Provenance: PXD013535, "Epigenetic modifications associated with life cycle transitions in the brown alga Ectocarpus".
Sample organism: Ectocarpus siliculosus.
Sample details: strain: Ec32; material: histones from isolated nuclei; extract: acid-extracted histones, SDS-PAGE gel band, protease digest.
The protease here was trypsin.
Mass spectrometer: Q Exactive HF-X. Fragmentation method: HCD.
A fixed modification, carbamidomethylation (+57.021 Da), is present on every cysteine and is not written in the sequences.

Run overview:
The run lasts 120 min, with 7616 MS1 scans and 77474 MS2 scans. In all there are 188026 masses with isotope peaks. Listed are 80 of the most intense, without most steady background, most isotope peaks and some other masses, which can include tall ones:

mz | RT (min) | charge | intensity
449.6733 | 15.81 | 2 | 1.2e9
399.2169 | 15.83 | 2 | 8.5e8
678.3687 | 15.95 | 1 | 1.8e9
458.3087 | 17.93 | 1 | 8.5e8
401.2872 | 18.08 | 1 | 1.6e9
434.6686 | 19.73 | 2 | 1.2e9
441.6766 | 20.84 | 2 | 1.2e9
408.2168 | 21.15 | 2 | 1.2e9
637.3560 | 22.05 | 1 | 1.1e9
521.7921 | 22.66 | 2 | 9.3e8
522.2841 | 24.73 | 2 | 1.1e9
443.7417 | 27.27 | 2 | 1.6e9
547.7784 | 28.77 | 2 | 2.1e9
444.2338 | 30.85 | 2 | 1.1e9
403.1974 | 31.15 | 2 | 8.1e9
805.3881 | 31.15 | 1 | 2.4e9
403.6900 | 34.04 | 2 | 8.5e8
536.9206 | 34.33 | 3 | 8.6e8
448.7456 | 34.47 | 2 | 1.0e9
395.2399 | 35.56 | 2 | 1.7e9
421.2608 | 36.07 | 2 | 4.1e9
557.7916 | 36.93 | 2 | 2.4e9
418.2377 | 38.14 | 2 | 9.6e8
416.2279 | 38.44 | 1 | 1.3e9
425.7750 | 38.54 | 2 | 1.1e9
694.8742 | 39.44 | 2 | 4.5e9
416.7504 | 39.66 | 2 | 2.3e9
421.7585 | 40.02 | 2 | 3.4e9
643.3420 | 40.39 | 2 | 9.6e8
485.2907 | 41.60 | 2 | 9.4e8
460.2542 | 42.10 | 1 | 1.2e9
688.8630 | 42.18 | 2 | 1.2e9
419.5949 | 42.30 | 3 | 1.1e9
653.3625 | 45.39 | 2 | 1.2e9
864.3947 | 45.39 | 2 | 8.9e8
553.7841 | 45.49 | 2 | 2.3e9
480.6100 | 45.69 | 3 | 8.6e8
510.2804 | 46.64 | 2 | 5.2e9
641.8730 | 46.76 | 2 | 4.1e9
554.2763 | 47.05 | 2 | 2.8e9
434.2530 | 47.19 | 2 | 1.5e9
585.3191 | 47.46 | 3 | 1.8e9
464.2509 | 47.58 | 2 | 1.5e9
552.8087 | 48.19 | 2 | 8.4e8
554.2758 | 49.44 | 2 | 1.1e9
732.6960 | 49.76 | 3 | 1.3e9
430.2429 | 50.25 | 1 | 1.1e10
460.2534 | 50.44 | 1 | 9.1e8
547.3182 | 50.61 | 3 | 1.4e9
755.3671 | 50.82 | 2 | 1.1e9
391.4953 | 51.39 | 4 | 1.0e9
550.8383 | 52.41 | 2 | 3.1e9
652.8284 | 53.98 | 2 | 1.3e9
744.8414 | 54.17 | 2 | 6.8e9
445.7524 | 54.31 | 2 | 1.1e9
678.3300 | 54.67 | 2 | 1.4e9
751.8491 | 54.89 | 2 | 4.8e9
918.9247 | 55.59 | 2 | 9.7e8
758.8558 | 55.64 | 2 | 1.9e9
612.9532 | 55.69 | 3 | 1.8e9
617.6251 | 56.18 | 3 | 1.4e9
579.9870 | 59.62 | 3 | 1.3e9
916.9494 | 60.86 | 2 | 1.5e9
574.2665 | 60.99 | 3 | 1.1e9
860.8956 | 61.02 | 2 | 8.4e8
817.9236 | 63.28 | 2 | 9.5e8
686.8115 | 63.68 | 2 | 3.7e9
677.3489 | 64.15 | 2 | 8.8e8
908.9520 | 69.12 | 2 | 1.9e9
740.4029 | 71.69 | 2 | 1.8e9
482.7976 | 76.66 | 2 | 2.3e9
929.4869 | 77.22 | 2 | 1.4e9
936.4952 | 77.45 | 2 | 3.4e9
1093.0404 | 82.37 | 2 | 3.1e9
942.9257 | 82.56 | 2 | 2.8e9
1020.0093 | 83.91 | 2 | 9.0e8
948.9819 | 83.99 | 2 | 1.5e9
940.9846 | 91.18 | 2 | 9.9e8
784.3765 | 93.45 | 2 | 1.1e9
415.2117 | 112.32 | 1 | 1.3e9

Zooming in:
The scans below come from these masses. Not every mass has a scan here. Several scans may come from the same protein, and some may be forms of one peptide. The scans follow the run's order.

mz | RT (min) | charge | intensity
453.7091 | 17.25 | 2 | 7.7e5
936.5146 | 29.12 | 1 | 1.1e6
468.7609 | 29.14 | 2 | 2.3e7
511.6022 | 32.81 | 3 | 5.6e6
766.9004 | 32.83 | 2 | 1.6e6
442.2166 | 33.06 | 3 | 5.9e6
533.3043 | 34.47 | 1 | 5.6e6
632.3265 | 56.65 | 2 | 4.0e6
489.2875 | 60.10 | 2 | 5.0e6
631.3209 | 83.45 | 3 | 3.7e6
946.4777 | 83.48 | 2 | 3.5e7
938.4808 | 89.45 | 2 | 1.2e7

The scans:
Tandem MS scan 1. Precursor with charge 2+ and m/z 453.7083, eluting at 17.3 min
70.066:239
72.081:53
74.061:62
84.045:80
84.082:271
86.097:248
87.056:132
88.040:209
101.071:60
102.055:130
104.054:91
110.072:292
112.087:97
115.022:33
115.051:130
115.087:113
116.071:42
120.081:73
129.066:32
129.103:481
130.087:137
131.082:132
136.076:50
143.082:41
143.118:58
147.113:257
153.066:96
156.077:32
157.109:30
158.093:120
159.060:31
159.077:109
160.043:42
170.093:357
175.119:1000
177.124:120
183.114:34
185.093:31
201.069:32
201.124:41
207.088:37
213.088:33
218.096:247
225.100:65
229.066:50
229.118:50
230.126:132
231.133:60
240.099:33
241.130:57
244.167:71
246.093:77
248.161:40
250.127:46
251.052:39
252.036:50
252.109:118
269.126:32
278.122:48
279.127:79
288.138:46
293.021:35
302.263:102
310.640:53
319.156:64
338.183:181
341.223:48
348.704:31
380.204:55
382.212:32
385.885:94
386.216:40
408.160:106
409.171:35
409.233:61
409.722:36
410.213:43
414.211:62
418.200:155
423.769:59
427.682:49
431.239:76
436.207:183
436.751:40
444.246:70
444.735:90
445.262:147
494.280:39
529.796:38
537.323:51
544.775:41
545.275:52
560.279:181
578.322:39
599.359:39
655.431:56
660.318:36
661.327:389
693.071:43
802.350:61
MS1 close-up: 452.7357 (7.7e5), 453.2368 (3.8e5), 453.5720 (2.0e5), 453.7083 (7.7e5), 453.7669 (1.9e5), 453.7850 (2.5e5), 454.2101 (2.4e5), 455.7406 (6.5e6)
Proposed sequence: NMTEQQR
Est. probability: 0.95
Fragment assignments: 74.06 Imm-T | 84.05 Imm-E-H2O | 87.06 a1 | 101.07 Imm-Q | 102.06 Imm-E | 104.05 Imm-M | 112.09 Imm-R-NH3 | 157.11 y1-H2O | 158.09 y1-NH3 | 175.12 y1 | 218.10 a2 | 229.07 b2-NH3 | 246.09 b2 | 414.21 y3-NH3 | 431.24 y3 | 560.28 y4 | 661.33 y5

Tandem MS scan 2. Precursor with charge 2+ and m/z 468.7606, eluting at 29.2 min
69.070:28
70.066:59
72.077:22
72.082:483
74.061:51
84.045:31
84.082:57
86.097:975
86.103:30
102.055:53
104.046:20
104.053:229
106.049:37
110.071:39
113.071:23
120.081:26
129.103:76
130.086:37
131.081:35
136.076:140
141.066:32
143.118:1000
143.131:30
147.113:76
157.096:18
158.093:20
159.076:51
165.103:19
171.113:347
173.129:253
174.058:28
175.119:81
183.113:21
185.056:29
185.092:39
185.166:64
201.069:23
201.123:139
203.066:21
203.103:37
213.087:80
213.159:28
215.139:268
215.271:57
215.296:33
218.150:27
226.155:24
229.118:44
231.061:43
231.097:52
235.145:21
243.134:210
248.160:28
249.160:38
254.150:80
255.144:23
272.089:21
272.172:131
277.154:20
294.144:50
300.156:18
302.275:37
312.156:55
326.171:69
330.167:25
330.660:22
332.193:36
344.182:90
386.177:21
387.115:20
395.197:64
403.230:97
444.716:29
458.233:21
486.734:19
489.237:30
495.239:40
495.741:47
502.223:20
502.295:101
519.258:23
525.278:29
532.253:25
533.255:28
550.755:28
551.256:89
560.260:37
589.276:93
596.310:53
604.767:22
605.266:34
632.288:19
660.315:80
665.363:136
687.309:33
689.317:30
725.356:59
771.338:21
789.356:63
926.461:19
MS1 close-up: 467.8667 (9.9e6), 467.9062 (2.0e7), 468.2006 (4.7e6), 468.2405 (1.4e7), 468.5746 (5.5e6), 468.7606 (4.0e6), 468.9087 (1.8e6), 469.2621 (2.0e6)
Proposed sequence: GTIYVANAK
Est. probability: 0.99
Fragment assignments: 72.08 Imm-V | 74.06 Imm-T | 84.08 Imm-K-NH3 | 86.10 Imm-L/I | 129.10 y1-H2O | 130.09 y1-NH3 | 131.08 a2 | 136.08 Imm-Y | 141.07 b2-H2O | 147.11 y1 | 159.08 b2 | 201.12 y2-NH3 | 218.15 y2 | 254.15 b3-H2O | 332.19 y3 | 403.23 y4 | 502.30 y5 | 665.36 y6

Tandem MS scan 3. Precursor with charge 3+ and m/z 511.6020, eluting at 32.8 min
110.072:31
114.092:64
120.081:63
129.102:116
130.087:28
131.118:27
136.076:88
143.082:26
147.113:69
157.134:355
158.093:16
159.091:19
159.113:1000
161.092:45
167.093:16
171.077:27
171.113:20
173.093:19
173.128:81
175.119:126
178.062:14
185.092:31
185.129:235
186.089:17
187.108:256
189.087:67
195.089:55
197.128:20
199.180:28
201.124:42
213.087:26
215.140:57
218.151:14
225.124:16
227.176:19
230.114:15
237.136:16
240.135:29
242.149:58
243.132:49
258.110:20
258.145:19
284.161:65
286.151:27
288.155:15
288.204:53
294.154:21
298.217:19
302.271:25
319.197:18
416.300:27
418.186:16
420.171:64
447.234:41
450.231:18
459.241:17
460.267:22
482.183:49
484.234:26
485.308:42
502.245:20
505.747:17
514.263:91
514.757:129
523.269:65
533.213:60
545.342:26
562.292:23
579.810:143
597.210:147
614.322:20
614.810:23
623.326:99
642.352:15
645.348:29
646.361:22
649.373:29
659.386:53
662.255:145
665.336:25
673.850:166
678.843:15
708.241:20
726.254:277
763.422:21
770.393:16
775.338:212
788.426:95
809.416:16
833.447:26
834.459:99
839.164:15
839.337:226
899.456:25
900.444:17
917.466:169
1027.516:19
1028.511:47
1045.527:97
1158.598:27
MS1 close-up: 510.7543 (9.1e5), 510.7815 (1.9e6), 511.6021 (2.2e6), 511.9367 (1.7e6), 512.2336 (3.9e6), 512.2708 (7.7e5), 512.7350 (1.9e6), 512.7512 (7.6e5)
Proposed sequence: SVTSLQEENEKLR
Est. probability: 0.99
Fragment assignments: 158.09 y1-NH3 | 159.11 a2 | 161.09 TS-CO internal | 171.08 TS-H2O internal | 173.13 VT-CO internal | 175.12 y1 | 187.11 b2 | 189.09 TS internal | 201.12 VT internal | 230.11 QE-CO internal | 240.14 EK-H2O internal | 242.15 LQ internal | 258.11 QE internal | 258.15 EK internal | 288.16 b3 | 288.20 y2 | 416.30 y3 | 450.23 y7-H2O 2+ | 459.24 y7 2+ | 514.26 y8-H2O 2+ | 514.76 y8-NH3 2+ | 523.27 y8 2+ | 545.34 y4 | 579.81 y9 2+ | 614.32 y10-H2O 2+ | 614.81 y10-NH3 2+ | 623.33 y10 2+ | 642.35 y5-NH3 | 659.39 y5 | 665.34 y11-NH3 2+ | 673.85 y11 2+ | 788.43 y6 | 899.46 y7-H2O | 900.44 y7-NH3 | 917.47 y7 | 1027.52 y8-H2O | 1028.51 y8-NH3 | 1045.53 y8 | 1158.60 y9
Probably co-isolated: ALLEDCM[Oxidation]R [z=2] - 185.13 b2 | 482.18 y3 | 597.21 y4 | 726.25 y5 | 839.34 y6

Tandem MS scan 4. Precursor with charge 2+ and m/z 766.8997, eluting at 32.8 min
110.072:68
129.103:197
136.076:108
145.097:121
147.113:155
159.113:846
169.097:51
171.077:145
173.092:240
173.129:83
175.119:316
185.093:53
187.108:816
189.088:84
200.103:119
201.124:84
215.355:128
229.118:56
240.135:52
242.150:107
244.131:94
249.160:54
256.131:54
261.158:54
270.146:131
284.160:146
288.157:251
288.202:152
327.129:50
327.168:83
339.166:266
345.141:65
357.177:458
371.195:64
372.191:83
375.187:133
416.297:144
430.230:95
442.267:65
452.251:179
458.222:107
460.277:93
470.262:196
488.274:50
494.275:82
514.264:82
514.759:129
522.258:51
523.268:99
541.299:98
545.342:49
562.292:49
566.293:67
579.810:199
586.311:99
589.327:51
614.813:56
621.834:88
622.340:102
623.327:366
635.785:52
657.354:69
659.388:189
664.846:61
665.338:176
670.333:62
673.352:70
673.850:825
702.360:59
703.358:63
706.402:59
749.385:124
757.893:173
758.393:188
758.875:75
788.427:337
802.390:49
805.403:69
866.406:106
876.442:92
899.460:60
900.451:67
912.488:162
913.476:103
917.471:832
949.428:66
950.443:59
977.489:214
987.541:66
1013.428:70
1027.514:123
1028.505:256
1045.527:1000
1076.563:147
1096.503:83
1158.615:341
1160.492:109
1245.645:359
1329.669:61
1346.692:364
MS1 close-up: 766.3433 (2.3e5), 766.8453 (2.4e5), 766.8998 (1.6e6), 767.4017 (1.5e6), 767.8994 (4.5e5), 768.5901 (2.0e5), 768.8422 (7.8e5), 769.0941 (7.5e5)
Same neutral mass as scan 3, at another charge and at about the same time. Recurring here: that scan's y6, y7, y8, y8 2+, y9, y9 2+, y10 2+ and y11 2+.
Proposed sequence: SVTSLQEENEKLR
Est. probability: 0.99
Fragment assignments: 159.11 a2 | 169.10 b2-H2O | 171.08 TS-H2O internal | 173.13 VT-CO internal | 175.12 y1 | 187.11 b2 | 189.09 TS internal | 201.12 VT internal | 242.15 LQ internal | 270.15 b3-H2O | 288.16 b3 | 288.20 y2 | 357.18 b4-H2O | 371.20 LQE internal | 375.19 b4 | 416.30 y3 | 430.23 TSLQ internal | 458.22 SLQE internal | 460.28 a5 | 470.26 b5-H2O | 488.27 b5 | 514.26 y8-H2O 2+ | 514.76 y8-NH3 2+ | 523.27 y8 2+ | 545.34 y4 | 579.81 y9 2+ | 614.81 y10-NH3 2+ | 623.33 y10 2+ | 659.39 y5 | 664.85 y11-H2O 2+ | 665.34 y11-NH3 2+ | 673.85 y11 2+ | 757.89 precursor-H2O 2+ | 758.39 precursor-NH3 2+ | 788.43 y6 | 899.46 y7-H2O | 900.45 y7-NH3 | 917.47 y7 | 1027.51 y8-H2O | 1028.51 y8-NH3 | 1045.53 y8 | 1158.62 y9 | 1245.65 y10 | 1329.67 y11-NH3 | 1346.69 y11
Probably co-isolated: TAAQFM[Oxidation]SQEEM[Oxidation]VK [z=2] - 147.11 y1 | 173.09 b2 | 244.13 b3 | 372.19 b4 | 522.26 y4 | 1013.43 y8 | 1160.49 y9

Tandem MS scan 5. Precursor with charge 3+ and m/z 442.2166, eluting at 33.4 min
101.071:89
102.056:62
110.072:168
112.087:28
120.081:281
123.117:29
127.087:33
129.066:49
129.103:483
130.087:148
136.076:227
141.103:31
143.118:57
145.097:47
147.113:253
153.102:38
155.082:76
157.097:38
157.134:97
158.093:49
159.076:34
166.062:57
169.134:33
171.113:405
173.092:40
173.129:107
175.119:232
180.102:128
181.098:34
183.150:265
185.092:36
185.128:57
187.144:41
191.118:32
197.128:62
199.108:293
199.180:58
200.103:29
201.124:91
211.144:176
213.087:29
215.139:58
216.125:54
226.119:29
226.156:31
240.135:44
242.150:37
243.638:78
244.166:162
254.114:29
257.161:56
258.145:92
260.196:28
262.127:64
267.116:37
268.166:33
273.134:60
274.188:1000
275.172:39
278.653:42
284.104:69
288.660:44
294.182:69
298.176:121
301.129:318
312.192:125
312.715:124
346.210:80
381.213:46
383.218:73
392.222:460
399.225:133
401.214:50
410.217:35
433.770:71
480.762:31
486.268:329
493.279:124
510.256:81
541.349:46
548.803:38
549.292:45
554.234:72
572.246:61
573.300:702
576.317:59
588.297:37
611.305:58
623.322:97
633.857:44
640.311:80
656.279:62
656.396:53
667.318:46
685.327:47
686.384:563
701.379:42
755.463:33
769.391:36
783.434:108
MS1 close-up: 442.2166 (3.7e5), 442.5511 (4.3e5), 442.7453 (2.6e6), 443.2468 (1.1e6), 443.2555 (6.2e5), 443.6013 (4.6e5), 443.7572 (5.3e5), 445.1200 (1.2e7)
Proposed sequence: YHPSSIM[Oxidation]FAQK
Est. probability: 0.99
Fragment assignments: 101.07 Imm-Q | 110.07 Imm-H | 120.08 Imm-F | 129.10 y1-H2O | 130.09 y1-NH3 | 136.08 Imm-Y | 147.11 y1 | 257.16 y2-H2O | 258.15 y2-NH3 | 273.13 a2 | 275.17 y2 | 301.13 b2 | 346.21 y3 | 493.28 y4 | 554.23 b5-H2O | 572.25 b5 | 576.32 y5-CH4SO | 640.31 y5 | 667.32 b6-H2O | 685.33 b6

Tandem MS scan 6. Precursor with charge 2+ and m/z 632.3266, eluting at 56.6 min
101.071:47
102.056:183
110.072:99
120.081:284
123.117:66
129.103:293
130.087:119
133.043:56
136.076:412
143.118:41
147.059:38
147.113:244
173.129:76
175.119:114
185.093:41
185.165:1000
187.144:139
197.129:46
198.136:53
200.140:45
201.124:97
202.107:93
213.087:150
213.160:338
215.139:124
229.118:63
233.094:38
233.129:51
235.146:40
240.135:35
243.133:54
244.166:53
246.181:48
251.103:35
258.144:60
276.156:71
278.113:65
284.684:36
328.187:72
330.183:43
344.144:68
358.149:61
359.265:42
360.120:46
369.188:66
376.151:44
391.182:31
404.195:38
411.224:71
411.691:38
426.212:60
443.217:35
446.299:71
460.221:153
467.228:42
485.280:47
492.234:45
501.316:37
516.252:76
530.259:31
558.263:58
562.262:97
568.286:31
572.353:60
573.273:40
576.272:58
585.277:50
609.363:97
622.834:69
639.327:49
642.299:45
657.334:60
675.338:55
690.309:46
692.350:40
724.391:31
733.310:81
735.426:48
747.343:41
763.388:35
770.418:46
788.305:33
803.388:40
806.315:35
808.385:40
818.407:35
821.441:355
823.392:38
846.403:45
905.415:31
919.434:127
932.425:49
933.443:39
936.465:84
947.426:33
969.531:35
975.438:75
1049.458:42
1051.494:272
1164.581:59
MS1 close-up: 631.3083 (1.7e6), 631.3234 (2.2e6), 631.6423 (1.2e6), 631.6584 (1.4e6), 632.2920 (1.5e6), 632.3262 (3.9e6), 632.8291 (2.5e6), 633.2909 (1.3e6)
Proposed sequence: VLDDPDYSLVK
Est. probability: 0.99
Fragment assignments: 129.10 y1-H2O | 130.09 y1-NH3 | 136.08 Imm-Y | 147.11 y1 | 173.13 SL-CO internal | 185.09 DP-CO internal | 185.17 a2 | 201.12 SL internal | 213.09 DP internal | 213.16 b2 | 229.12 LD internal | 233.09 YS-H2O internal | 246.18 y2 | 251.10 YS internal | 328.19 b3 | 344.14 LDD internal | 359.27 y3 | 376.15 PDY internal | 411.22 y7 2+ | 443.22 b4 | 446.30 y4 | 460.22 y8-NH3 2+ | 609.36 y5 | 675.34 PDYSLV internal | 724.39 y6 | 821.44 y7 | 919.43 y8-NH3 | 936.47 y8 | 1051.49 y9 | 1164.58 y10

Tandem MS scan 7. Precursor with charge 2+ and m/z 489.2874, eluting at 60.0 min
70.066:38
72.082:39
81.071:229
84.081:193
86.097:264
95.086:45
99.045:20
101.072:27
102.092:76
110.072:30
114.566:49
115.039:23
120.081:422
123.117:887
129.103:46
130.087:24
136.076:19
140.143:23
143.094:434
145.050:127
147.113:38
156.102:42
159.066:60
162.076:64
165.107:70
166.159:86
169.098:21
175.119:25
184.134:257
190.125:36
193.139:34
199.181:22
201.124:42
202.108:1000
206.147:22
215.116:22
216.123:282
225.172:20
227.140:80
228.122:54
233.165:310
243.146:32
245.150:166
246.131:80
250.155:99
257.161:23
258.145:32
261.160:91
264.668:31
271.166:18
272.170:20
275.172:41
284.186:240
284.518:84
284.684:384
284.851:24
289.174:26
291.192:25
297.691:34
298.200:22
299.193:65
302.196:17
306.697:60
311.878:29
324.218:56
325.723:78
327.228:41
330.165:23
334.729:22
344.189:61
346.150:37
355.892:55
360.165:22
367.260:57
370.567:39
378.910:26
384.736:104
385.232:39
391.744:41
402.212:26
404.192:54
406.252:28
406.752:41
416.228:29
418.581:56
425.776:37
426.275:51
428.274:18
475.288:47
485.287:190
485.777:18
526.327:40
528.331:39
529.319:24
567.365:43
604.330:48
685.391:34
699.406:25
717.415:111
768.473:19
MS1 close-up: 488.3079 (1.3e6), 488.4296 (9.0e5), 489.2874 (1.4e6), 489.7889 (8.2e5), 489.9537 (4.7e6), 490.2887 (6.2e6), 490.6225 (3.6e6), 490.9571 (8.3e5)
Proposed sequence: FLLESLQK
Est. probability: 0.99
Fragment assignments: 84.08 Imm-K-NH3 | 86.10 Imm-L/I | 101.07 Imm-Q | 120.08 Imm-F | 129.10 y1-H2O | 130.09 y1-NH3 | 147.11 y1 | 233.17 a2 | 257.16 y2-H2O | 258.15 y2-NH3 | 261.16 b2 | 275.17 y2 | 406.75 y7-H2O 2+ | 475.29 y4 | 604.33 y5 | 685.39 b6-H2O | 699.41 y6-H2O | 717.42 y6

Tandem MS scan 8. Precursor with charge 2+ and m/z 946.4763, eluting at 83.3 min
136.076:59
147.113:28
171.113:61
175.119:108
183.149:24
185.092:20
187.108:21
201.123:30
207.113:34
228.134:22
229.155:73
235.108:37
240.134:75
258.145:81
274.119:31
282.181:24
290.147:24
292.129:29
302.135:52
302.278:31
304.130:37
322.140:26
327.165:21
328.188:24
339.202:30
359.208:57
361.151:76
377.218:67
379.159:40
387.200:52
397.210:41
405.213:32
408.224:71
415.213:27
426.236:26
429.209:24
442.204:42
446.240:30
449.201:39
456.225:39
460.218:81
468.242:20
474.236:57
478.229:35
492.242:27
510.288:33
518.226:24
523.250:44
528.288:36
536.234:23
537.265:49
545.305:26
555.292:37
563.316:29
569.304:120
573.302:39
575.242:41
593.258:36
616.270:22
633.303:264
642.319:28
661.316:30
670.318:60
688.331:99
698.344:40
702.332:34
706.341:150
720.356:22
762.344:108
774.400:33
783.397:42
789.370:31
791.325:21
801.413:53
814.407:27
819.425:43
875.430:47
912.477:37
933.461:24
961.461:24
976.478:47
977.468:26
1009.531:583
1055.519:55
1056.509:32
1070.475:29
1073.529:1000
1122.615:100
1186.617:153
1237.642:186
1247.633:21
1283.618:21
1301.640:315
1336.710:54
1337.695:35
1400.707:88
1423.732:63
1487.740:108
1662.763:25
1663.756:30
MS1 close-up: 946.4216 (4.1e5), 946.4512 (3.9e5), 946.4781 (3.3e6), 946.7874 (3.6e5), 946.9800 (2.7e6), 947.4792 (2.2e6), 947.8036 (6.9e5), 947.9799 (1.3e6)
Proposed sequence: IGSFSVDLPTLEPM[Oxidation]VDR
Est. probability: 0.99
Fragment assignments: 171.11 b2 | 175.12 y1 | 187.11 SV internal | 207.11 SF-CO internal | 235.11 SF internal | 240.13 b3-H2O | 258.15 b3 | 274.12 GSF-H2O internal | 290.15 y2 | 292.13 GSF internal | 302.14 SVD internal | 304.13 SFS-H2O internal | 322.14 SFS internal | 328.19 VDL internal | 377.22 a4 | 379.16 GSFS internal | 387.20 b4-H2O | 405.21 b4 | 449.20 FSVD internal | 474.24 b5-H2O | 492.24 b5 | 537.27 y9 2+ | 569.30 y5-CH4SO | 573.30 b6-H2O | 633.30 y5 | 642.32 y11-H2O 2+ | 688.33 b7-H2O | 698.34 y6-CH4SO | 706.34 b7 | 762.34 y6 | 801.41 b8-H2O | 819.43 b8 | 875.43 y7 | 912.48 y8-CH4SO | 976.48 y8 | 1009.53 y9-CH4SO | 1055.52 y9-H2O | 1056.51 y9-NH3 | 1073.53 y9 | 1122.62 y10-CH4SO | 1186.62 y10 | 1237.64 y11-CH4SO | 1301.64 y11 | 1336.71 y12-CH4SO | 1400.71 y12 | 1487.74 y13

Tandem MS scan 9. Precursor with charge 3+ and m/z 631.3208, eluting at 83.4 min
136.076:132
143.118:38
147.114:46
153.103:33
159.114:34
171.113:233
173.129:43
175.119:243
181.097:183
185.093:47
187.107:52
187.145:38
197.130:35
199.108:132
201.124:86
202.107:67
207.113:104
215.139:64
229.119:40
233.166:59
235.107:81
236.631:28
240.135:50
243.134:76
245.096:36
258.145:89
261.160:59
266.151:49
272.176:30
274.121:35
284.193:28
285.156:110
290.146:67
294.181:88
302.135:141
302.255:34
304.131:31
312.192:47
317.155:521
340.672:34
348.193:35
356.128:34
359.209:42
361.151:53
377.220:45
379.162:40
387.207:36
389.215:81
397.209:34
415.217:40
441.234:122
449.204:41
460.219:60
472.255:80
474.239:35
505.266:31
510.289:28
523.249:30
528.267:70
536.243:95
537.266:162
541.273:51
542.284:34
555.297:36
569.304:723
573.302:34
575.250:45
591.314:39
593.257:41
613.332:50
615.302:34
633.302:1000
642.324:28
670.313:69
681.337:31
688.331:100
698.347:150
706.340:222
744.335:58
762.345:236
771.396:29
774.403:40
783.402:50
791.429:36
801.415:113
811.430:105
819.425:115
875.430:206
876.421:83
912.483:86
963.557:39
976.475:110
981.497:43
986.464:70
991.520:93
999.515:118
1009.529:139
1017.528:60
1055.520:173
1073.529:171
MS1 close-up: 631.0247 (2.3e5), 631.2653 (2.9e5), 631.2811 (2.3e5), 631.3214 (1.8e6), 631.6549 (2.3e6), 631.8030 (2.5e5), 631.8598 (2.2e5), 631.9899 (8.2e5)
Same neutral mass as scan 8, in a different charge state and at about the same time. Recurring here: that scan's y1, y2, y5, y6, y7, y8, y9 and y9 2+.
Proposed sequence: IGSFSVDLPTLEPM[Oxidation]VDR
Est. probability: 0.99
Fragment assignments: 143.12 a2 | 153.10 b2-H2O | 159.11 SV-CO internal | 171.11 b2 | 175.12 y1 | 181.10 PT-H2O internal | 187.11 SV internal | 187.15 TL-CO internal | 197.13 TL-H2O internal | 199.11 PT internal | 201.12 DL-CO internal | 207.11 SF-CO internal | 215.14 TL internal | 229.12 DL internal | 235.11 SF internal | 240.14 b3-H2O | 243.13 LE internal | 245.10 PM[Oxidation] internal | 258.15 b3 | 285.16 y5-CH4SO 2+ | 290.15 y2 | 294.18 LPT-H2O internal | 302.14 SVD internal | 312.19 LPT internal | 317.16 y5 2+ | 379.16 GSFS internal | 387.21 b4-H2O | 389.22 y3 | 415.22 SVDL internal | 441.23 PTLE internal | 449.20 FSVD internal | 472.26 y4-CH4SO | 474.24 b5-H2O | 505.27 y9-CH4SO 2+ | 528.27 y9-H2O 2+ | 537.27 y9 2+ | 569.30 y5-CH4SO | 573.30 b6-H2O | 591.31 b6 | 633.30 y5 | 642.32 y11-H2O 2+ | 688.33 b7-H2O | 698.35 y6-CH4SO | 706.34 b7 | 744.34 y6-H2O | 762.35 y6 | 791.43 a8 | 801.42 b8-H2O | 811.43 y7-CH4SO | 819.43 b8 | 875.43 y7 | 912.48 y8-CH4SO | 976.48 y8 | 999.52 b10-H2O | 1009.53 y9-CH4SO | 1017.53 b10 | 1055.52 y9-H2O | 1073.53 y9

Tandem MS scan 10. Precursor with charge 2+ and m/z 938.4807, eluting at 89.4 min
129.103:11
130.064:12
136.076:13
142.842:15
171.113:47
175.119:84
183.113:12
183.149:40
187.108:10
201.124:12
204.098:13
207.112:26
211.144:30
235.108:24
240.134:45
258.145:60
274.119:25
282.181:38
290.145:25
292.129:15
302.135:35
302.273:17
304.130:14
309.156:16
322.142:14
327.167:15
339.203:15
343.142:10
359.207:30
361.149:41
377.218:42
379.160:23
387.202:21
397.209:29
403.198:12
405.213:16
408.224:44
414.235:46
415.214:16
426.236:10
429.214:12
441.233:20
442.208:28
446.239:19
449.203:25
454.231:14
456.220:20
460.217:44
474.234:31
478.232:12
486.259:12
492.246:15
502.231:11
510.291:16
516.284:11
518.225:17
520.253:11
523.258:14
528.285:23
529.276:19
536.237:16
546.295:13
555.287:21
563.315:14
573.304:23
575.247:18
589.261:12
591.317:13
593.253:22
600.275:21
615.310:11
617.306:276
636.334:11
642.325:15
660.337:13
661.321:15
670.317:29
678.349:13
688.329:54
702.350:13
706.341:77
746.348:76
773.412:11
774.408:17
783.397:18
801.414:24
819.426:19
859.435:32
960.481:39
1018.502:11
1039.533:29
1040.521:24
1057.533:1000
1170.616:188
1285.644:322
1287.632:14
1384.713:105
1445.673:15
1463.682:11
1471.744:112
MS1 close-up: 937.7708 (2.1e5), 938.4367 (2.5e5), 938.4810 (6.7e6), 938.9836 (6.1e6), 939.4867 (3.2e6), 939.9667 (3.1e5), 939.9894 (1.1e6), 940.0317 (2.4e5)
Relative to scan 8, this peptide measures about 15.99 Da lighter. The peaks in common include scan 8's b2, b3, b4, b5, b7, b8, y1 and y2. Shifted by that mass: scan 8's y5 to 617.31, y6 to 746.35, y7 to 859.44, y8 to 960.48, y9 to 1057.53.
Proposed sequence: IGSFSVDLPTLEPMVDR
Est. probability: 0.99
Fragment assignments: 171.11 b2 | 175.12 y1 | 183.15 LP-CO internal | 187.11 SV internal | 207.11 SF-CO internal | 211.14 LP internal | 235.11 SF internal | 240.13 b3-H2O | 258.15 b3 | 274.12 GSF-H2O internal | 290.15 y2 | 292.13 GSF internal | 302.14 SVD internal | 304.13 SFS-H2O internal | 322.14 SFS internal | 377.22 a4 | 379.16 GSFS internal | 387.20 b4-H2O | 405.21 b4 | 441.23 PTLE internal | 449.20 FSVD internal | 474.23 b5-H2O | 492.25 b5 | 520.25 y4 | 529.28 y9 2+ | 563.32 a6 | 573.30 b6-H2O | 591.32 b6 | 600.28 y5-NH3 | 617.31 y5 | 678.35 a7 | 688.33 b7-H2O | 706.34 b7 | 746.35 y6 | 801.41 b8-H2O | 819.43 b8 | 859.44 y7 | 960.48 y8 | 1057.53 y9 | 1170.62 y10 | 1285.64 y11 | 1384.71 y12 | 1471.74 y13

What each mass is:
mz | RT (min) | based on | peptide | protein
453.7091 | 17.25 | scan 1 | NMTEQQR | AUR3
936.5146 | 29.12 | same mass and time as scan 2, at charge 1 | GTIYVANAK | Uncharacterized protein (D8LUC9)
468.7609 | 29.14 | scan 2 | GTIYVANAK | Uncharacterized protein (D8LUC9)
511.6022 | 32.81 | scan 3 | SVTSLQEENEKLR | AUR3
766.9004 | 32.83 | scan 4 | SVTSLQEENEKLR | AUR3
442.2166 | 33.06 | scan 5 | YHPSSIM[Oxidation]FAQK | Uncharacterized protein (D8LUC9)
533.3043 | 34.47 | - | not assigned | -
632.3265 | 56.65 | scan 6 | VLDDPDYSLVK | AUR3
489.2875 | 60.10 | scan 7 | FLLESLQK | AUR3
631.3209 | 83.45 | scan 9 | IGSFSVDLPTLEPM[Oxidation]VDR | Uncharacterized protein (D8LUC9)
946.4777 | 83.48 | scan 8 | IGSFSVDLPTLEPM[Oxidation]VDR | Uncharacterized protein (D8LUC9)
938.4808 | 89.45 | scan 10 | IGSFSVDLPTLEPMVDR | Uncharacterized protein (D8LUC9)

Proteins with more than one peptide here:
- Scans 1, 3, 4, 6 and 7: 4 peptides of Aureochrome 3 (AUR3, D8LT99). These scans cover residues 35-41, 61-81 and 117-127 of its 275 residues.
- Scans 2, 5, 8, 9 and 10: 3 peptides of Uncharacterized protein (Esi_0099_0098, D8LUC9). These scans cover residues 117-136 and 150-166 of its 170 residues.